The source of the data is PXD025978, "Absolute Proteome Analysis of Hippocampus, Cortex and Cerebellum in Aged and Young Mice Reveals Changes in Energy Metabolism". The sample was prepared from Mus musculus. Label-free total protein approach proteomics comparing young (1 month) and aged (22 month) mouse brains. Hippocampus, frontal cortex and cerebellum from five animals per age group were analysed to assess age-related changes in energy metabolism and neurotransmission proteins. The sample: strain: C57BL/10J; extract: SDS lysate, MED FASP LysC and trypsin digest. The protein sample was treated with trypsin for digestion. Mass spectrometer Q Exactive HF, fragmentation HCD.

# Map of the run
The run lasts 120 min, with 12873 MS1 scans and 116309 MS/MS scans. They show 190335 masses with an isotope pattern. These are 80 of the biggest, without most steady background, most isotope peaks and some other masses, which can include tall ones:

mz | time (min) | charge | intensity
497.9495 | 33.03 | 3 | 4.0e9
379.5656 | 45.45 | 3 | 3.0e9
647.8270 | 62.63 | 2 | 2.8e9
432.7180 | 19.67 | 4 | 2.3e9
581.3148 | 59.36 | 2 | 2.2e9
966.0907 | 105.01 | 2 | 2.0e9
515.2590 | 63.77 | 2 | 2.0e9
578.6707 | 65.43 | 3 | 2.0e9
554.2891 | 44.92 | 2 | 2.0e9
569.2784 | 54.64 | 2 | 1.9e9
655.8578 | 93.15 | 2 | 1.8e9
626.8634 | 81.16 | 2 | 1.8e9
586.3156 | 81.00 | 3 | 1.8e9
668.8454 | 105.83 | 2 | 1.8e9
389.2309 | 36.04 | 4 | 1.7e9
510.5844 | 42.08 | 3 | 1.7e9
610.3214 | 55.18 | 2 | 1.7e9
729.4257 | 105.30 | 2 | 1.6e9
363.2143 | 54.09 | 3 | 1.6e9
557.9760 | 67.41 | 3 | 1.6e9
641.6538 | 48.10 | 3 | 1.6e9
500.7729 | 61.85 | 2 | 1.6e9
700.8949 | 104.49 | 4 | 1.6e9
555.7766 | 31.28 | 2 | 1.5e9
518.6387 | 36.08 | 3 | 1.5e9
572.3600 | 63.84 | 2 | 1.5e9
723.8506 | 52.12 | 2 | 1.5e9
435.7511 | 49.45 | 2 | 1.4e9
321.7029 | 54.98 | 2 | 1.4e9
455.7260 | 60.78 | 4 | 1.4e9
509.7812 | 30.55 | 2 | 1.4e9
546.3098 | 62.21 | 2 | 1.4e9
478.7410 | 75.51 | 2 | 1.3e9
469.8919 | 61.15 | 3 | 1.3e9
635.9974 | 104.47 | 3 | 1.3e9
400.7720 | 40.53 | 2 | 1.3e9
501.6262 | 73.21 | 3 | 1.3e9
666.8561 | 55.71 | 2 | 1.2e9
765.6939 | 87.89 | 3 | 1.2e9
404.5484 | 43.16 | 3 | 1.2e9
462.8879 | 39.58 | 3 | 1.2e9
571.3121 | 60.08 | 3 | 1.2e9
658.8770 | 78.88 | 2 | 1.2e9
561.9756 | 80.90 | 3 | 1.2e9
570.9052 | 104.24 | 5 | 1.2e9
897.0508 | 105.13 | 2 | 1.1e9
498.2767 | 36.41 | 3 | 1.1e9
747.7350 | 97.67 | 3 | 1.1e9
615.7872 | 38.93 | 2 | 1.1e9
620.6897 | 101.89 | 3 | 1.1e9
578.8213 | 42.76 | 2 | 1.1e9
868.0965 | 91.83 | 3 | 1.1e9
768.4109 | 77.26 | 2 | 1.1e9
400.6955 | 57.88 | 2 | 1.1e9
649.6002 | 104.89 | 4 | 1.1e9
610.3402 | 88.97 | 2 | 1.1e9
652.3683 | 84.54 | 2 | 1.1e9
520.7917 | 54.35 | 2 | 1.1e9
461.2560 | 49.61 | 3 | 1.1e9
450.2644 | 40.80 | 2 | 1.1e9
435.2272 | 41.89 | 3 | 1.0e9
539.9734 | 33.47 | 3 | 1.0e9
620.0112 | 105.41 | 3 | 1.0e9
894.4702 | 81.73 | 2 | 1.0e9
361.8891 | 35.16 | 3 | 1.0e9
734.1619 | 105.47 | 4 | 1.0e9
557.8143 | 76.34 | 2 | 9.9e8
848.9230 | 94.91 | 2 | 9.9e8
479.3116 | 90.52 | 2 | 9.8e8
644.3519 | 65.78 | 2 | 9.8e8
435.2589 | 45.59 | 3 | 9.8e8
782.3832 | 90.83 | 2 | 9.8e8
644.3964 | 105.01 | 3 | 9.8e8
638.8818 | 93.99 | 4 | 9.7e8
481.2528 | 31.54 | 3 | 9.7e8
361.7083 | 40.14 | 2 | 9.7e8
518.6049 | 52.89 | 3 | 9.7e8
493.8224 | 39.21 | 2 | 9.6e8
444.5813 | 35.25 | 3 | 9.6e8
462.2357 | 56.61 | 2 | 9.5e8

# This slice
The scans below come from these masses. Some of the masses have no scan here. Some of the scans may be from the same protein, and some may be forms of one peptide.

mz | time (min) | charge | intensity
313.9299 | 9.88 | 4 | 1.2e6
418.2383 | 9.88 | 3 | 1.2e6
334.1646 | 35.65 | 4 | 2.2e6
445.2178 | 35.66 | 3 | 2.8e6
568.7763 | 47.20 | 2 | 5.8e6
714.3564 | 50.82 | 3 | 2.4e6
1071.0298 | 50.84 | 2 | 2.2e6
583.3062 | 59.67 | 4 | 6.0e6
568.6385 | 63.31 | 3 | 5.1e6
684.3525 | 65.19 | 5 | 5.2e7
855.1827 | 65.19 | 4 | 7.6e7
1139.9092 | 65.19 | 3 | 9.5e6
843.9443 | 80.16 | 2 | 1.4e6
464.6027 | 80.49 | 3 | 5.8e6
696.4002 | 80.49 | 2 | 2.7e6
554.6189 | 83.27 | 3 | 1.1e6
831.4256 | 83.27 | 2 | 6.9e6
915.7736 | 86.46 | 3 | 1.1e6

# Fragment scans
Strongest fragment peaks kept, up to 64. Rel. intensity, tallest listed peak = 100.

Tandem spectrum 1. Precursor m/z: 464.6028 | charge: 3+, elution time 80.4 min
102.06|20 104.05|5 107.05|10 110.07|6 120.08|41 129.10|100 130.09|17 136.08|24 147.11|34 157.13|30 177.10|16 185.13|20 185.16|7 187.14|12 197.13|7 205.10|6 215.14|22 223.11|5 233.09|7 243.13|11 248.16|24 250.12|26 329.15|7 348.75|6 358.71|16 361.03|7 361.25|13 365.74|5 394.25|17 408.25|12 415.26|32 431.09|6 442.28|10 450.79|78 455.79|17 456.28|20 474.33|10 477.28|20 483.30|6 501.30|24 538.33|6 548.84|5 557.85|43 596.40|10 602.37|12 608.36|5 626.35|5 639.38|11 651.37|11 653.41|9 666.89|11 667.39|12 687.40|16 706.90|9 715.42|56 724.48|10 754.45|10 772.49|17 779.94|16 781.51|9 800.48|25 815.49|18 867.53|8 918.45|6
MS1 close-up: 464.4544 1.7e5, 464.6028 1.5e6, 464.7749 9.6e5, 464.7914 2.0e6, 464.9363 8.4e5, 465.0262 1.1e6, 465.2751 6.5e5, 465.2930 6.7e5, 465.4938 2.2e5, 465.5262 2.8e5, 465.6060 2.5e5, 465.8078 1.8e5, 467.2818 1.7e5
Peptide: NYIRLEELLTK, very high, 99%
Fragment matches: 102.06 = Imm-E | 129.10 = y1-H2O | 130.09 = y1-NH3 | 136.08 = Imm-Y | 147.11 = y1 | 248.16 = y2 | 250.12 = a2 | 361.25 = y3 | 474.33 = y4 | 501.30 = y8^2 | 548.84 = y9-H2O^2 | 557.85 = y9^2 | 639.38 = y10^2

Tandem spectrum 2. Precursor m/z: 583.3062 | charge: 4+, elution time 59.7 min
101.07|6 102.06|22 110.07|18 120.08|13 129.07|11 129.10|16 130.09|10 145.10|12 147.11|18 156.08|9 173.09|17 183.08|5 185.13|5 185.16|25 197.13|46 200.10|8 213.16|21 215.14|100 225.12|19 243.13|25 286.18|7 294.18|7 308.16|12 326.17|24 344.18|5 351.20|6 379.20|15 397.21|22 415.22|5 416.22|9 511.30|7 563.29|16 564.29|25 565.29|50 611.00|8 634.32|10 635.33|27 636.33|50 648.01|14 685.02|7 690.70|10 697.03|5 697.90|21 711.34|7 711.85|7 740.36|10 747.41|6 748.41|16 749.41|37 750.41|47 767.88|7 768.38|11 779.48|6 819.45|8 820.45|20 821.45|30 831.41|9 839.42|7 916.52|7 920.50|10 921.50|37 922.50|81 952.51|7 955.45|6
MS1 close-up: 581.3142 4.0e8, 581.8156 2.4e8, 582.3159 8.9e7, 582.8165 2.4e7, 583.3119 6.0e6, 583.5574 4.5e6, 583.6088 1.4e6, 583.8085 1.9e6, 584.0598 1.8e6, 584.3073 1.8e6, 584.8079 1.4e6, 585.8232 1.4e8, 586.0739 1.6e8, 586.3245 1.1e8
Peptide: ELEQNANHPHRIEIQNIFK, high, 90%
Fragment matches: 101.07 = Imm-Q | 102.06 = a1 | 110.07 = Imm-H | 120.08 = Imm-F | 129.10 = y1-H2O | 130.09 = y1-NH3 | 147.11 = y1 | 215.14 = a2 | 225.12 = b2-H2O | 243.13 = b2 | 294.18 = y2 | 344.18 = a3 | 611.00 = y15^3 | 697.90 = y11^2 | 711.85 = b12-NH3^2

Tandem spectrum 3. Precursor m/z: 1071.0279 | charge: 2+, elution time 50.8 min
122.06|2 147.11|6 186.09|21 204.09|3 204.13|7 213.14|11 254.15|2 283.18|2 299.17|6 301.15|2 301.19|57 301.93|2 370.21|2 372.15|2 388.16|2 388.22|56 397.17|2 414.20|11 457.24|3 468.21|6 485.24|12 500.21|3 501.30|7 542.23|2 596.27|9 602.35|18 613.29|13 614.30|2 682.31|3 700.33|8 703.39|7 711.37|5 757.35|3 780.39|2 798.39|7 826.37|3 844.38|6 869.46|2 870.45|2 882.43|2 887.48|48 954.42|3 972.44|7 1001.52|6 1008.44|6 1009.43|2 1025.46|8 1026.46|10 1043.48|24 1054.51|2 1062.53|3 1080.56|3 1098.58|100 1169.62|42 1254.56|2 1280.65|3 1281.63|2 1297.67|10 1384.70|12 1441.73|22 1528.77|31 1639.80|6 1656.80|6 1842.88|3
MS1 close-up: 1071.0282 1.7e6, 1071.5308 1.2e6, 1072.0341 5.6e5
Peptide: ANIDAQSGSQAPNPSTTISPGK, very high, 99%
Fragment matches: 147.11 = y1 | 186.09 = b2 | 204.13 = y2 | 283.18 = y3-H2O | 299.17 = b3 | 301.19 = y3 | 370.21 = y4-H2O | 388.22 = y4 | 397.17 = b4-NH3 | 414.20 = b4 | 457.24 = a5 | 468.21 = b5-NH3 | 485.24 = b5 | 501.30 = y5 | 596.27 = b6-NH3 | 602.35 = y6 | 613.29 = b6 | 682.31 = b7-H2O | 700.33 = b7 | 703.39 = y7 | 757.35 = b8 | 826.37 = b9-H2O | 844.38 = b9 | 870.45 = y9-NH3 | 887.48 = y9 | 954.42 = b10-H2O | 972.44 = b10 | 1001.52 = y10 | 1025.46 = b11-H2O | 1026.46 = b11-NH3 | 1043.48 = b11 | 1080.56 = y11-H2O | 1098.58 = y11 | 1169.62 = y12 | 1254.56 = b13 | 1280.65 = y13-NH3 | 1297.67 = y13 | 1384.70 = y14 | 1441.73 = y15 | 1528.77 = y16 | 1639.80 = y17-NH3 | 1656.80 = y17 | 1842.88 = y19

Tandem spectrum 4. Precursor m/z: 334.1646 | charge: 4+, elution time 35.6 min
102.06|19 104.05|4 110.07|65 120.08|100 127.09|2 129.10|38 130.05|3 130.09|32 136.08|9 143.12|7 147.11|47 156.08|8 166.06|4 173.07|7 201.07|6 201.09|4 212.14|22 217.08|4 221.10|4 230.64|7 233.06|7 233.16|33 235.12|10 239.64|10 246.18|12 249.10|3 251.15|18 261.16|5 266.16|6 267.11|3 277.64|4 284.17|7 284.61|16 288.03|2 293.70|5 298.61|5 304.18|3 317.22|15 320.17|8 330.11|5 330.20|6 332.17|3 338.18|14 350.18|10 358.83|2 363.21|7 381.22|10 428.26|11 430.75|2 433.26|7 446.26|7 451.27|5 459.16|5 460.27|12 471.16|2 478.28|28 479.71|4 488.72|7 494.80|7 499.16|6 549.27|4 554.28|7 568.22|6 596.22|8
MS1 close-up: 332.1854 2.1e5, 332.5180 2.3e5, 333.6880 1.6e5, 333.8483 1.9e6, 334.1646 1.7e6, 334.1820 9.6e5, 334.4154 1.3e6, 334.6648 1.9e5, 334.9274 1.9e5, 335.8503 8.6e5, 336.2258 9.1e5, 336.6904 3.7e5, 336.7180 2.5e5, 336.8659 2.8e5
Peptide: LFPCEEHPPHK, very high, 99%
Fragment matches: 102.06 = Imm-E | 110.07 = Imm-H | 120.08 = Imm-F | 129.10 = y1-H2O | 130.09 = y1-NH3 | 147.11 = y1 | 173.07 = internal-PC-CO | 201.07 = internal-PC | 233.06 = internal-CE | 233.16 = a2 | 235.12 = internal-HP | 239.64 = y4^2 | 249.10 = internal-EH-H2O | 261.16 = b2 | 266.16 = y2-H2O | 267.11 = internal-EH | 284.17 = y2 | 330.11 = internal-PCE | 332.17 = internal-HPP | 363.21 = y3-H2O | 381.22 = y3 | 459.16 = internal-PCEE | 460.27 = y4-H2O | 478.28 = y4 | 479.71 = y8-H2O^2 | 488.72 = y8^2 | 499.16 = internal-CEEH | 596.22 = internal-PCEEH
Probably mixed in: LHSLCEAVK/3 at m/z 333.85, with 246.18 = y2 | 251.15 = b2 | 317.22 = y3 | 338.18 = b3 | 446.26 = y4 | 549.27 = y5

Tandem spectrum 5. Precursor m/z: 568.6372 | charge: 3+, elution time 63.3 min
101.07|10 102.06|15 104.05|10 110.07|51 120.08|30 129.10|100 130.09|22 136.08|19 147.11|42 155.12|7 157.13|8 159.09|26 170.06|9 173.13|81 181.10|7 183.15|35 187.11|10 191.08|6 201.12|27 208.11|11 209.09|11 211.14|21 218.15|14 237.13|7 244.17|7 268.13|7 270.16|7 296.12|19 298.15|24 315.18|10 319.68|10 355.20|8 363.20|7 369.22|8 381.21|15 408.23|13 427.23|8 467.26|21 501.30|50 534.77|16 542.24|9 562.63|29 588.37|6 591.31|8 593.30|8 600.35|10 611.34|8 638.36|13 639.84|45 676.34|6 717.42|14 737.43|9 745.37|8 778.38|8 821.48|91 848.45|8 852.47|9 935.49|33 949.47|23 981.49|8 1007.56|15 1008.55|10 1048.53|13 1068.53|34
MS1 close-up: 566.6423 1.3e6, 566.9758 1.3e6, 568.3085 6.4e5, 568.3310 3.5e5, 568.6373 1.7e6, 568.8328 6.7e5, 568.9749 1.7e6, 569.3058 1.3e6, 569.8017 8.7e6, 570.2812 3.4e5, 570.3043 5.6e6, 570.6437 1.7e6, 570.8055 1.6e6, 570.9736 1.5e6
Peptide: QPSLPLSEDVHPSVAK, very high, 99%
Fragment matches: 101.07 = a1 | 102.06 = Imm-E | 110.07 = Imm-H | 129.10 = y1-H2O | 130.09 = y1-NH3 | 147.11 = y1 | 183.15 = internal-LP-CO | 187.11 = internal-SV | 201.12 = y2-NH3 | 208.11 = b2-H2O | 209.09 = b2-NH3 | 211.14 = internal-LP | 218.15 = y2 | 237.13 = internal-VH | 296.12 = b3-NH3 | 319.68 = y6^2 | 355.20 = internal-PSVA | 369.22 = y7^2 | 408.23 = b4-H2O | 501.30 = y5 | 534.77 = y10^2 | 542.24 = internal-PLSED | 562.63 = prec-H2O^3 | 591.31 = y11^2 | 593.30 = b11-H2O^2 | 639.84 = y12^2 | 737.43 = y7 | 949.47 = b9-H2O | 981.49 = y9 | 1048.53 = b10-H2O | 1068.53 = y10

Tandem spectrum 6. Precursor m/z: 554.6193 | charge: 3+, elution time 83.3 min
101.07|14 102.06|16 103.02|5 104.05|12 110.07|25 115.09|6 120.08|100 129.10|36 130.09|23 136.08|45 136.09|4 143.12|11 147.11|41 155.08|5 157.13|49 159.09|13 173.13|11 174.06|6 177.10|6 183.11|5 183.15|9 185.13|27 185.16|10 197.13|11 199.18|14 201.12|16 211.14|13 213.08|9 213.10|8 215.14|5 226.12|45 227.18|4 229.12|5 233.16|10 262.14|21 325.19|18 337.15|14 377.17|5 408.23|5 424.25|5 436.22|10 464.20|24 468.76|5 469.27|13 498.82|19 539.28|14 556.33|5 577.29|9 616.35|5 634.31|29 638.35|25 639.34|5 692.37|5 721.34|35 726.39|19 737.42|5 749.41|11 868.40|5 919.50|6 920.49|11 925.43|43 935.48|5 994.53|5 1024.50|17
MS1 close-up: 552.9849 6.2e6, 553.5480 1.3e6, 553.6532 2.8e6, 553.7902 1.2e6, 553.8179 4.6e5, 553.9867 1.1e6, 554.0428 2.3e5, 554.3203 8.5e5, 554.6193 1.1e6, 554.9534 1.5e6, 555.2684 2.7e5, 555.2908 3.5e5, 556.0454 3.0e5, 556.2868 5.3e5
Peptide: AIEPQVVGFSGLSDDK, very high, 99%
Fragment matches: 101.07 = Imm-Q | 102.06 = Imm-E | 120.08 = Imm-F | 129.10 = y1-H2O | 130.09 = y1-NH3 | 147.11 = y1 | 157.13 = a2 | 173.13 = internal-LS-CO | 183.11 = internal-LS-H2O | 185.13 = b2 | 201.12 = internal-LS | 226.12 = internal-PQ | 262.14 = y2 | 325.19 = internal-PQV | 377.17 = y3 | 424.25 = internal-PQVV | 464.20 = y4 | 539.28 = b5 | 577.29 = y5 | 634.31 = y6 | 638.35 = b6 | 721.34 = y7 | 737.42 = b7 | 868.40 = y8 | 925.43 = y9 | 1024.50 = y10

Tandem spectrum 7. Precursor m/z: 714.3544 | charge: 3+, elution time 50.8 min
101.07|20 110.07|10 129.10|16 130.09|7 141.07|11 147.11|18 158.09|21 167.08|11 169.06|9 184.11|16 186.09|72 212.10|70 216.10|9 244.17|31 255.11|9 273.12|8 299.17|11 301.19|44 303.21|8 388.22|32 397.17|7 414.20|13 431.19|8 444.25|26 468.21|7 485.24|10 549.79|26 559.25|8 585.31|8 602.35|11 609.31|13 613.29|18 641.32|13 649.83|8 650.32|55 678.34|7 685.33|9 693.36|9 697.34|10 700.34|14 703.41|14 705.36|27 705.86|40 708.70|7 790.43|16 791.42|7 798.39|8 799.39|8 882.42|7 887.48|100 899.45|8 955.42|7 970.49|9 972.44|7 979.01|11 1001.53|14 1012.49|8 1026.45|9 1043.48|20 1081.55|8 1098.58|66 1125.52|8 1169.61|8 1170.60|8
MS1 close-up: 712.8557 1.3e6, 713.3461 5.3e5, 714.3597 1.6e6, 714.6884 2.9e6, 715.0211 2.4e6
Same neutral mass as scan 3, at another charge and at about the same time. Shared peaks include that scan's y3, y4, y6, y7, y9, y10, y11 and y12.
Peptide: ANIDAQSGSQAPNPSTTISPGK, very high, 99%
Fragment matches: 101.07 = Imm-Q | 129.10 = y1-H2O | 130.09 = y1-NH3 | 147.11 = y1 | 158.09 = a2 | 169.06 = b2-NH3 | 184.11 = internal-PN-CO | 186.09 = b2 | 212.10 = internal-PN | 216.10 = internal-QS | 255.11 = internal-QSG-H2O | 273.12 = internal-QSG | 299.17 = b3 | 301.19 = y3 | 388.22 = y4 | 397.17 = b4-NH3 | 414.20 = b4 | 444.25 = y9^2 | 468.21 = b5-NH3 | 485.24 = b5 | 549.79 = y11^2 | 585.31 = y12^2 | 602.35 = y6 | 613.29 = b6 | 703.41 = y7 | 790.43 = y8 | 887.48 = y9 | 955.42 = b10-NH3 | 972.44 = b10 | 1001.53 = y10 | 1026.45 = b11-NH3 | 1043.48 = b11 | 1081.55 = y11-NH3 | 1098.58 = y11 | 1169.61 = y12 | 1170.60 = y12 M+1

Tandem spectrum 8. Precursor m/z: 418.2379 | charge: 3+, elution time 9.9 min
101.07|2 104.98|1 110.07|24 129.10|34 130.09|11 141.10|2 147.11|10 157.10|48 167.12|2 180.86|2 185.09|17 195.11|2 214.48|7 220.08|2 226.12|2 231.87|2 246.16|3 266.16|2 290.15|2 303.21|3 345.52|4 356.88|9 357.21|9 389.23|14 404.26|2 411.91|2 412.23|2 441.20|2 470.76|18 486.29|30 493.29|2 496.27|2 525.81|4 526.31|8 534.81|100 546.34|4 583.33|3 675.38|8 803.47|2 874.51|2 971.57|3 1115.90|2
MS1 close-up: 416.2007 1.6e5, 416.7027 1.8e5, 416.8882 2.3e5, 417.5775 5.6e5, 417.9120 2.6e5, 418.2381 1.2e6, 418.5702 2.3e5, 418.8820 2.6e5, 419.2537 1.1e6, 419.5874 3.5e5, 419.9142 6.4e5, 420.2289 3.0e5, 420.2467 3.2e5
Peptide: SPPPAKEAARTK, very high, 99%
Fragment matches: 129.10 = y1-H2O | 130.09 = y1-NH3 | 147.11 = y1 | 157.10 = a2 | 167.12 = internal-PP-CO | 185.09 = b2 | 195.11 = internal-PP | 356.88 = y10^3 | 357.21 = y10^3 M+1 | 389.23 = y11^3 | 404.26 = y3 | 412.23 = prec-H2O^3 | 486.29 = y9^2 | 525.81 = y10-H2O^2 | 526.31 = y10-NH3^2 | 534.81 = y10^2 | 546.34 = y5 | 583.33 = y11^2 | 675.38 = y6 | 803.47 = y7 | 874.51 = y8 | 971.57 = y9

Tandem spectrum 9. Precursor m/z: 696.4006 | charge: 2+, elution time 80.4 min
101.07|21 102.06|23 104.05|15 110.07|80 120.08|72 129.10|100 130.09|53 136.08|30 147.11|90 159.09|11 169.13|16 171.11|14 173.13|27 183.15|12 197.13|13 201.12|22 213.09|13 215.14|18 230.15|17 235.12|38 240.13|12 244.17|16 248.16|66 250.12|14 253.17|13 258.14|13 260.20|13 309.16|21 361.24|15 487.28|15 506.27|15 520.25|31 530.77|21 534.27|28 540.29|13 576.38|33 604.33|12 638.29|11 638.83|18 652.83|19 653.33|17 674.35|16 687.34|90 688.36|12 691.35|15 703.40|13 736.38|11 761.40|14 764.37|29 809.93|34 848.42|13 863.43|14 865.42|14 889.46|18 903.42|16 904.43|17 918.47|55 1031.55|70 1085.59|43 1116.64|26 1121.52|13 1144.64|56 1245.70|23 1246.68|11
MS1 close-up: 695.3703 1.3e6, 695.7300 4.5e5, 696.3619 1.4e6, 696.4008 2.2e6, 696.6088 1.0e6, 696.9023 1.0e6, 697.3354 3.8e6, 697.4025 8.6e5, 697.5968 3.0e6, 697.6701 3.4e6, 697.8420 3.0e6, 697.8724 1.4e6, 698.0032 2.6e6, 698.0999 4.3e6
The same neutral mass as scan 1, in a different charge state and at about the same time. Shared peaks include scan 1's y1, y2 and y3.
Peptide: NYIRLEELLTK, high, 90%
Fragment matches: 102.06 = Imm-E | 129.10 = y1-H2O | 130.09 = y1-NH3 | 136.08 = Imm-Y | 147.11 = y1 | 230.15 = y2-H2O | 248.16 = y2 | 250.12 = a2 | 361.24 = y3 | 918.47 = b7 | 1031.55 = b8 | 1116.64 = a9 | 1144.64 = b9

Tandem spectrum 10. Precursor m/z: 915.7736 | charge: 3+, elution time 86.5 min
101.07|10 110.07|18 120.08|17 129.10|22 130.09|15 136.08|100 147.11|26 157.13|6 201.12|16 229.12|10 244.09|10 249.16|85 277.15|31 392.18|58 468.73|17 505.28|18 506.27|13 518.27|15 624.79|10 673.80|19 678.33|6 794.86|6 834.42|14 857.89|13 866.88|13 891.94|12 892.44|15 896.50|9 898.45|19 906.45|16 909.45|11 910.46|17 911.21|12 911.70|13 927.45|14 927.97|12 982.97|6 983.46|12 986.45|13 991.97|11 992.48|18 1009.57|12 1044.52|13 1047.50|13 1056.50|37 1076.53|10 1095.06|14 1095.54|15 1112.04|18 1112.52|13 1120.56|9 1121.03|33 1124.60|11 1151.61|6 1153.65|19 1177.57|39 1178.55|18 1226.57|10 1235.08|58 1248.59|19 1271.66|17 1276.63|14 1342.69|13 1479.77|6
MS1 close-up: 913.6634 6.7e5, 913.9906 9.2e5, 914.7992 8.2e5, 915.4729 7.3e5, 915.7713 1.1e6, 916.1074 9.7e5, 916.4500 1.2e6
Peptide: YLDLEEEADSTHAFDLGQNHSIIK, very high, 99%
Fragment matches: 101.07 = Imm-Q | 110.07 = Imm-H | 120.08 = Imm-F | 129.10 = y1-H2O | 130.09 = y1-NH3 | 136.08 = Imm-Y | 147.11 = y1 | 201.12 = internal-SI | 229.12 = internal-LD | 249.16 = a2 | 277.15 = b2 | 392.18 = b3 | 834.42 = y15^2 | 891.94 = y16^2 | 892.44 = y16^2 M+1 | 896.50 = y8 | 927.45 = y17^2 | 982.97 = y18-H2O^2 | 983.46 = y18-NH3^2 | 991.97 = y18^2 | 992.48 = y18^2 M+1 | 1009.57 = y9 | 1047.50 = y19-H2O^2 | 1056.50 = y19^2 | 1112.04 = y20-H2O^2 | 1112.52 = y20-NH3^2 | 1121.03 = y20^2 | 1124.60 = y10 | 1177.57 = y21^2 | 1226.57 = y22-NH3^2 | 1235.08 = y22^2 | 1271.66 = y11 | 1342.69 = y12 | 1479.77 = y13

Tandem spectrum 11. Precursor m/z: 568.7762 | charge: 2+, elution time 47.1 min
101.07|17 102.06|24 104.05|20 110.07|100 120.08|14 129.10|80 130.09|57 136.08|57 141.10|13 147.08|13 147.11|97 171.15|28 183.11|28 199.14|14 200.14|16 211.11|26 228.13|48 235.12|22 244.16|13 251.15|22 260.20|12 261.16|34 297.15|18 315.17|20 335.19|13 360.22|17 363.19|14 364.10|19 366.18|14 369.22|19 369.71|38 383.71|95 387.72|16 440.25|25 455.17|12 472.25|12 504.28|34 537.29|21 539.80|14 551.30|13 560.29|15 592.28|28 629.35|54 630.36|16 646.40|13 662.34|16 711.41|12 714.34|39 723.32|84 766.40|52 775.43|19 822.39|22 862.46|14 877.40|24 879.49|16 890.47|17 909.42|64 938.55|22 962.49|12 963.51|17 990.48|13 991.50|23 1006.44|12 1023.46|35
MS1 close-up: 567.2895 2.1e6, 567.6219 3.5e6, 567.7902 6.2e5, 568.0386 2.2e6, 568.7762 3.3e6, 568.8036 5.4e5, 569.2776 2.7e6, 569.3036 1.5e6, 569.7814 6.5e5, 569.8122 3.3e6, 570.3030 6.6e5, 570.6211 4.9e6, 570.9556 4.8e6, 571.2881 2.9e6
Peptide: INSVMCEVNK, very high, 99%
Fragment matches: 102.06 = Imm-E | 104.05 = Imm-M | 129.10 = y1-H2O | 130.09 = y1-NH3 | 147.11 = y1 | 200.14 = a2 | 211.11 = b2-NH3 | 228.13 = b2 | 261.16 = y2 | 297.15 = b3-H2O | 315.17 = b3 | 360.22 = y3 | 364.10 = internal-MCE | 592.28 = y5 | 723.32 = y6 | 822.39 = y7 | 909.42 = y8 | 1006.44 = y9-NH3 | 1023.46 = y9

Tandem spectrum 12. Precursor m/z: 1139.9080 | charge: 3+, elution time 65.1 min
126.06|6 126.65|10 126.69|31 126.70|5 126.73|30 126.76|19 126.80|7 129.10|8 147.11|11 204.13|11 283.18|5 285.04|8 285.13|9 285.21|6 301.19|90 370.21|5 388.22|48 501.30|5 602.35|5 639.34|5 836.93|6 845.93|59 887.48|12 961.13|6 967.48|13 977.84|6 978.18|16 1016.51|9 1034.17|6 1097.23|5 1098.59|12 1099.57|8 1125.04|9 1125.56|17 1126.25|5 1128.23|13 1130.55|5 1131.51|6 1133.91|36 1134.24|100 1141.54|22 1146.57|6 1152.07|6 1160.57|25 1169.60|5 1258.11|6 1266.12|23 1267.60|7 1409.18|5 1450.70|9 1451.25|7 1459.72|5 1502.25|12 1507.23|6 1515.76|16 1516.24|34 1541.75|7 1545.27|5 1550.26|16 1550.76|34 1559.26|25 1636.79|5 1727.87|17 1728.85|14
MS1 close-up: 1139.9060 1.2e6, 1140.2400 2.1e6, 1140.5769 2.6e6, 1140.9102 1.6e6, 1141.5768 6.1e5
Compared with scan 7, this peptide measures about 1276.66 Da heavier. The peaks in common include that scan's y1, y3, y4, y6, y9 and y11.
Peptide: ELEDLVRREHANIDAQSGSQAPNPSTTISPGK, high, 90%
Fragment matches: 129.10 = y1-H2O | 147.11 = y1 | 204.13 = y2 | 283.18 = y3-H2O | 301.19 = y3 | 370.21 = y4-H2O | 388.22 = y4 | 501.30 = y5 | 602.35 = y6 | 639.34 = b10^2 | 836.93 = b14-H2O^2 | 845.93 = b14^2 | 887.48 = y9 | 1098.59 = y11 | 1125.04 = b20^2 | 1130.55 = y23-H2O^2 | 1133.91 = prec-H2O^3 | 1134.24 = prec-NH3^3 | 1152.07 = b21-NH3^2 | 1160.57 = b21^2 | 1266.12 = b23^2 | 1450.70 = b27-NH3^2 | 1507.23 = b28-NH3^2 | 1515.76 = b28^2 | 1550.26 = b29-H2O^2 | 1550.76 = b29-NH3^2 | 1559.26 = b29^2 | 1727.87 = y18

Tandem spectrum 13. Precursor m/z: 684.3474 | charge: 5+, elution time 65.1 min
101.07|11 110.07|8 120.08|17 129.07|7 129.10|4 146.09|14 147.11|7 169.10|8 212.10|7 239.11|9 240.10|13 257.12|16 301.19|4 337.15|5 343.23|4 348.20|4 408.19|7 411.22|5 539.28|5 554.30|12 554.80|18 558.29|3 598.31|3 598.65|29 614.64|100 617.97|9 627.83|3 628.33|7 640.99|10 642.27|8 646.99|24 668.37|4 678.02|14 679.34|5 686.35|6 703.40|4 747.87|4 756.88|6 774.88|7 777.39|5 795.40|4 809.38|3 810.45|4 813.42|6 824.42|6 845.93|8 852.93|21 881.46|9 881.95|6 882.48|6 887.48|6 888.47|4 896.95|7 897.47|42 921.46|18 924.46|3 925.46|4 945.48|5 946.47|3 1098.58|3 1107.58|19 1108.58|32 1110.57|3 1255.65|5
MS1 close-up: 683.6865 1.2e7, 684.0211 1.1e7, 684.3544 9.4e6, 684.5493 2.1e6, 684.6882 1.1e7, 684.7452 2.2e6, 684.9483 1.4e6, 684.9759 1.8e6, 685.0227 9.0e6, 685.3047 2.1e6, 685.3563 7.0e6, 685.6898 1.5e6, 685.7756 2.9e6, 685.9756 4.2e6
Same neutral mass as scan 12, in a different charge state and at about the same time. The peaks in common include that scan's b14^2, y1, y3, y9 and y11.
Peptide: ELEDLVRREHANIDAQSGSQAPNPSTTISPGK, high, 90%
Fragment matches: 101.07 = Imm-Q | 110.07 = Imm-H | 129.10 = y1-H2O | 147.11 = y1 | 301.19 = y3 | 703.40 = y7 | 845.93 = b14^2 | 881.46 = b15^2 | 887.48 = y9 | 945.48 = b16^2 | 1098.58 = y11
Probably mixed in: QQPALEQFPEAAAHSTPVK/3 at m/z 683.69, with 257.12 = b2 | 343.23 = y3 | 668.37 = y6 | 795.40 = b7 | 810.45 = y8 | 1107.58 = y11

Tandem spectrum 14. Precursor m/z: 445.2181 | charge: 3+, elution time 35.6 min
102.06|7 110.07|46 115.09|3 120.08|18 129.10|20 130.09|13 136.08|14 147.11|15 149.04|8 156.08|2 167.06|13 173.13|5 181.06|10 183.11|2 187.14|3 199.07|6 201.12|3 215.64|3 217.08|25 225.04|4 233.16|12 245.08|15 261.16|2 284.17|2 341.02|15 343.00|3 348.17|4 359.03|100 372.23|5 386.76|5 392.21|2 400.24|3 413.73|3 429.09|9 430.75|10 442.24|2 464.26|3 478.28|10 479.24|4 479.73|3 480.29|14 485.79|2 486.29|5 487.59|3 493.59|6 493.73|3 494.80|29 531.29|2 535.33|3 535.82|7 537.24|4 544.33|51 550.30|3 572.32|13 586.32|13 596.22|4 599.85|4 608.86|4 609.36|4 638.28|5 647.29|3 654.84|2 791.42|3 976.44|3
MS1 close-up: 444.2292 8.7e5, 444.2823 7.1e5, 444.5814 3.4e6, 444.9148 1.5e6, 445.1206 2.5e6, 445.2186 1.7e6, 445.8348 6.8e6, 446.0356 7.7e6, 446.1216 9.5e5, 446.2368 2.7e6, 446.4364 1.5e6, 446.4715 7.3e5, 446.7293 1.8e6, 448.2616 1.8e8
Same neutral mass as scan 4, in a different charge state and at about the same time. The peaks in common include scan 4's b2, y1, y2 and y4.
Peptide: LFPCEEHPPHK, very high, 98%
Fragment matches: 102.06 = Imm-E | 110.07 = Imm-H | 120.08 = Imm-F | 129.10 = y1-H2O | 130.09 = y1-NH3 | 147.11 = y1 | 233.16 = a2 | 261.16 = b2 | 284.17 = y2 | 478.28 = y4 | 537.24 = y9^2 | 596.22 = internal-PCEEH | 976.44 = y8

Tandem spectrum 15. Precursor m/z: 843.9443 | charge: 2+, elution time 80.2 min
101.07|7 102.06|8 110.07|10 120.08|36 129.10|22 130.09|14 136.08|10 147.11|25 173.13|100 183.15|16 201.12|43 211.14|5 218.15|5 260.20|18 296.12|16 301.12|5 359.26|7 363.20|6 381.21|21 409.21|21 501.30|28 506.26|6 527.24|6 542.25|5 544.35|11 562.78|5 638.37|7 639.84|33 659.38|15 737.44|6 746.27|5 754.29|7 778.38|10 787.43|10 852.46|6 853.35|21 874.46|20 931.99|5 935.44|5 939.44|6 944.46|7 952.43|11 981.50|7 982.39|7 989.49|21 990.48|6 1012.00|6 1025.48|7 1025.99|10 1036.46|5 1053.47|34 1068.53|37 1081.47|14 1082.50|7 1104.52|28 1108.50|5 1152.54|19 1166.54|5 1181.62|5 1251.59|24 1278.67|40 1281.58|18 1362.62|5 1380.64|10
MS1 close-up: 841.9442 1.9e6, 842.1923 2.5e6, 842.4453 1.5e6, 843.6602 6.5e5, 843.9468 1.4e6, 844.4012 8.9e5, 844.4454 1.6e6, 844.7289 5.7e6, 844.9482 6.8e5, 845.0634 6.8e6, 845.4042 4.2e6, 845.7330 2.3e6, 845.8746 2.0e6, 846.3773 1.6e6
Relative to scan 5, the neutral mass is about 17.02 Da lighter. Shared peaks include that scan's y1, y2, y5, y7, y9, y10 and y12^2.
Peptide: [-17.0265]-QPSLPLSEDVHPSVAK, very high, 99%
Fragment matches: 101.07 = Imm-Q | 102.06 = Imm-E | 110.07 = Imm-H | 129.10 = y1-H2O | 130.09 = y1-NH3 | 147.11 = y1 | 201.12 = y2-NH3 | 218.15 = y2 | 296.12 = b3 | 381.21 = a4 | 409.21 = b4 | 501.30 = y5 | 506.26 = b5 | 542.25 = internal-PLSED | 638.37 = y6 | 639.84 = y12^2 | 737.44 = y7 | 852.46 = y8 | 981.50 = y9 | 1068.53 = y10 | 1181.62 = y11 | 1278.67 = y12

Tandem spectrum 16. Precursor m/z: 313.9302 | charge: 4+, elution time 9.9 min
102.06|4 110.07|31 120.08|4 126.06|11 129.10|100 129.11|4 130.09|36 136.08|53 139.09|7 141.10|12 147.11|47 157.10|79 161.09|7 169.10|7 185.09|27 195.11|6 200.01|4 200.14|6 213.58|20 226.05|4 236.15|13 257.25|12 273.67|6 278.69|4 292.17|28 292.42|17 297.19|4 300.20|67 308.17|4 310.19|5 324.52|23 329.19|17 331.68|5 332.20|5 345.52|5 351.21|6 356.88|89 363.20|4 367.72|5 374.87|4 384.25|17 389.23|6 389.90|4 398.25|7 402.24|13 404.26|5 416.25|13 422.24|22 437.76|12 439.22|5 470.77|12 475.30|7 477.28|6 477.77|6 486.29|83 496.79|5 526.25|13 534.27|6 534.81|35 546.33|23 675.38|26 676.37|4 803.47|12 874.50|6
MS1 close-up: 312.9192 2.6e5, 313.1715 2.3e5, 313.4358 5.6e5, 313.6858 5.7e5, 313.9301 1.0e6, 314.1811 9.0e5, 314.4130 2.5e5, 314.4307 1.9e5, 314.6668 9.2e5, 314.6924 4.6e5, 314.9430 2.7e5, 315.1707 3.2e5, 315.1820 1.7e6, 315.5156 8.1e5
The same neutral mass as scan 8, at another charge and at about the same time. The peaks in common include that scan's y5, y6, y7, y8, y9^2, y10^2, y10^3 and y11^3.
Peptide: SPPPAKEAARTK, very high, 99%
Fragment matches: 102.06 = Imm-E | 129.10 = y1-H2O | 129.11 = Imm-R | 130.09 = y1-NH3 | 141.10 = internal-PA-CO | 147.11 = y1 | 157.10 = a2 | 169.10 = internal-PA | 185.09 = b2 | 195.11 = internal-PP | 200.14 = internal-AK | 273.67 = y5^2 | 292.17 = y8^3 | 297.19 = internal-PAK | 324.52 = y9^3 | 329.19 = y6-H2O^2 | 356.88 = y10^3 | 363.20 = internal-PPPA | 389.23 = y11^3 | 402.24 = y7^2 | 404.26 = y3 | 437.76 = y8^2 | 475.30 = y4 | 477.28 = y9-H2O^2 | 477.77 = y9-NH3^2 | 486.29 = y9^2 | 534.81 = y10^2 | 546.33 = y5 | 675.38 = y6 | 803.47 = y7 | 874.50 = y8

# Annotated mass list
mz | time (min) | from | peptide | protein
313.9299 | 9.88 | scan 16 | SPPPAKEAARTK | Sirt2
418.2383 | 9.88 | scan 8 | SPPPAKEAARTK | Sirt2
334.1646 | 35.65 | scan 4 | LFPCEEHPPHK | Bag5
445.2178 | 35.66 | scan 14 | LFPCEEHPPHK | Bag5
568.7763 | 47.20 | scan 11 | INSVMCEVNK | Bag5
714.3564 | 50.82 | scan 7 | ANIDAQSGSQAPNPSTTISPGK | Sirt2
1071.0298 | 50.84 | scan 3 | ANIDAQSGSQAPNPSTTISPGK | Sirt2
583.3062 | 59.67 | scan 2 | ELEQNANHPHRIEIQNIFK | Bag5
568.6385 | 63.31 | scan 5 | QPSLPLSEDVHPSVAK | Bag5
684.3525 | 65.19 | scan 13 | ELEDLVRREHANIDAQSGSQAPNPSTTISPGK | Sirt2
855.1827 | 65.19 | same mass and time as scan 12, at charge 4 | ELEDLVRREHANIDAQSGSQAPNPSTTISPGK | Sirt2
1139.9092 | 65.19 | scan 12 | ELEDLVRREHANIDAQSGSQAPNPSTTISPGK | Sirt2
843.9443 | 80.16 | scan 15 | [-17.0265]-QPSLPLSEDVHPSVAK | Bag5
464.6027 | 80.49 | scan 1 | NYIRLEELLTK | Bag5
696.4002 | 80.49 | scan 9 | NYIRLEELLTK | Bag5
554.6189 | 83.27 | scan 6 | AIEPQVVGFSGLSDDK | Bag5
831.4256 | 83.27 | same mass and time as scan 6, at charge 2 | AIEPQVVGFSGLSDDK | Bag5
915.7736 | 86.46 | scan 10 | YLDLEEEADSTHAFDLGQNHSIIK | Bag5

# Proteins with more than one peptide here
- Scans 1, 2, 4, 5, 6, 9, 10, 11, 14 and 15: 7 peptides of BAG family molecular chaperone regulator 5 (Bag5, Q8CI32). These scans cover residues 22-37, 81-99, 170-195, 255-278, 357-367 and 394-404 of its 447 residues.
- Scans 3, 7, 8, 12, 13 and 16: 3 peptides of NAD-dependent protein deacetylase sirtuin-2 (Sirt2, Q8VDQ8). These scans cover residues 340-383 of its 389 residues.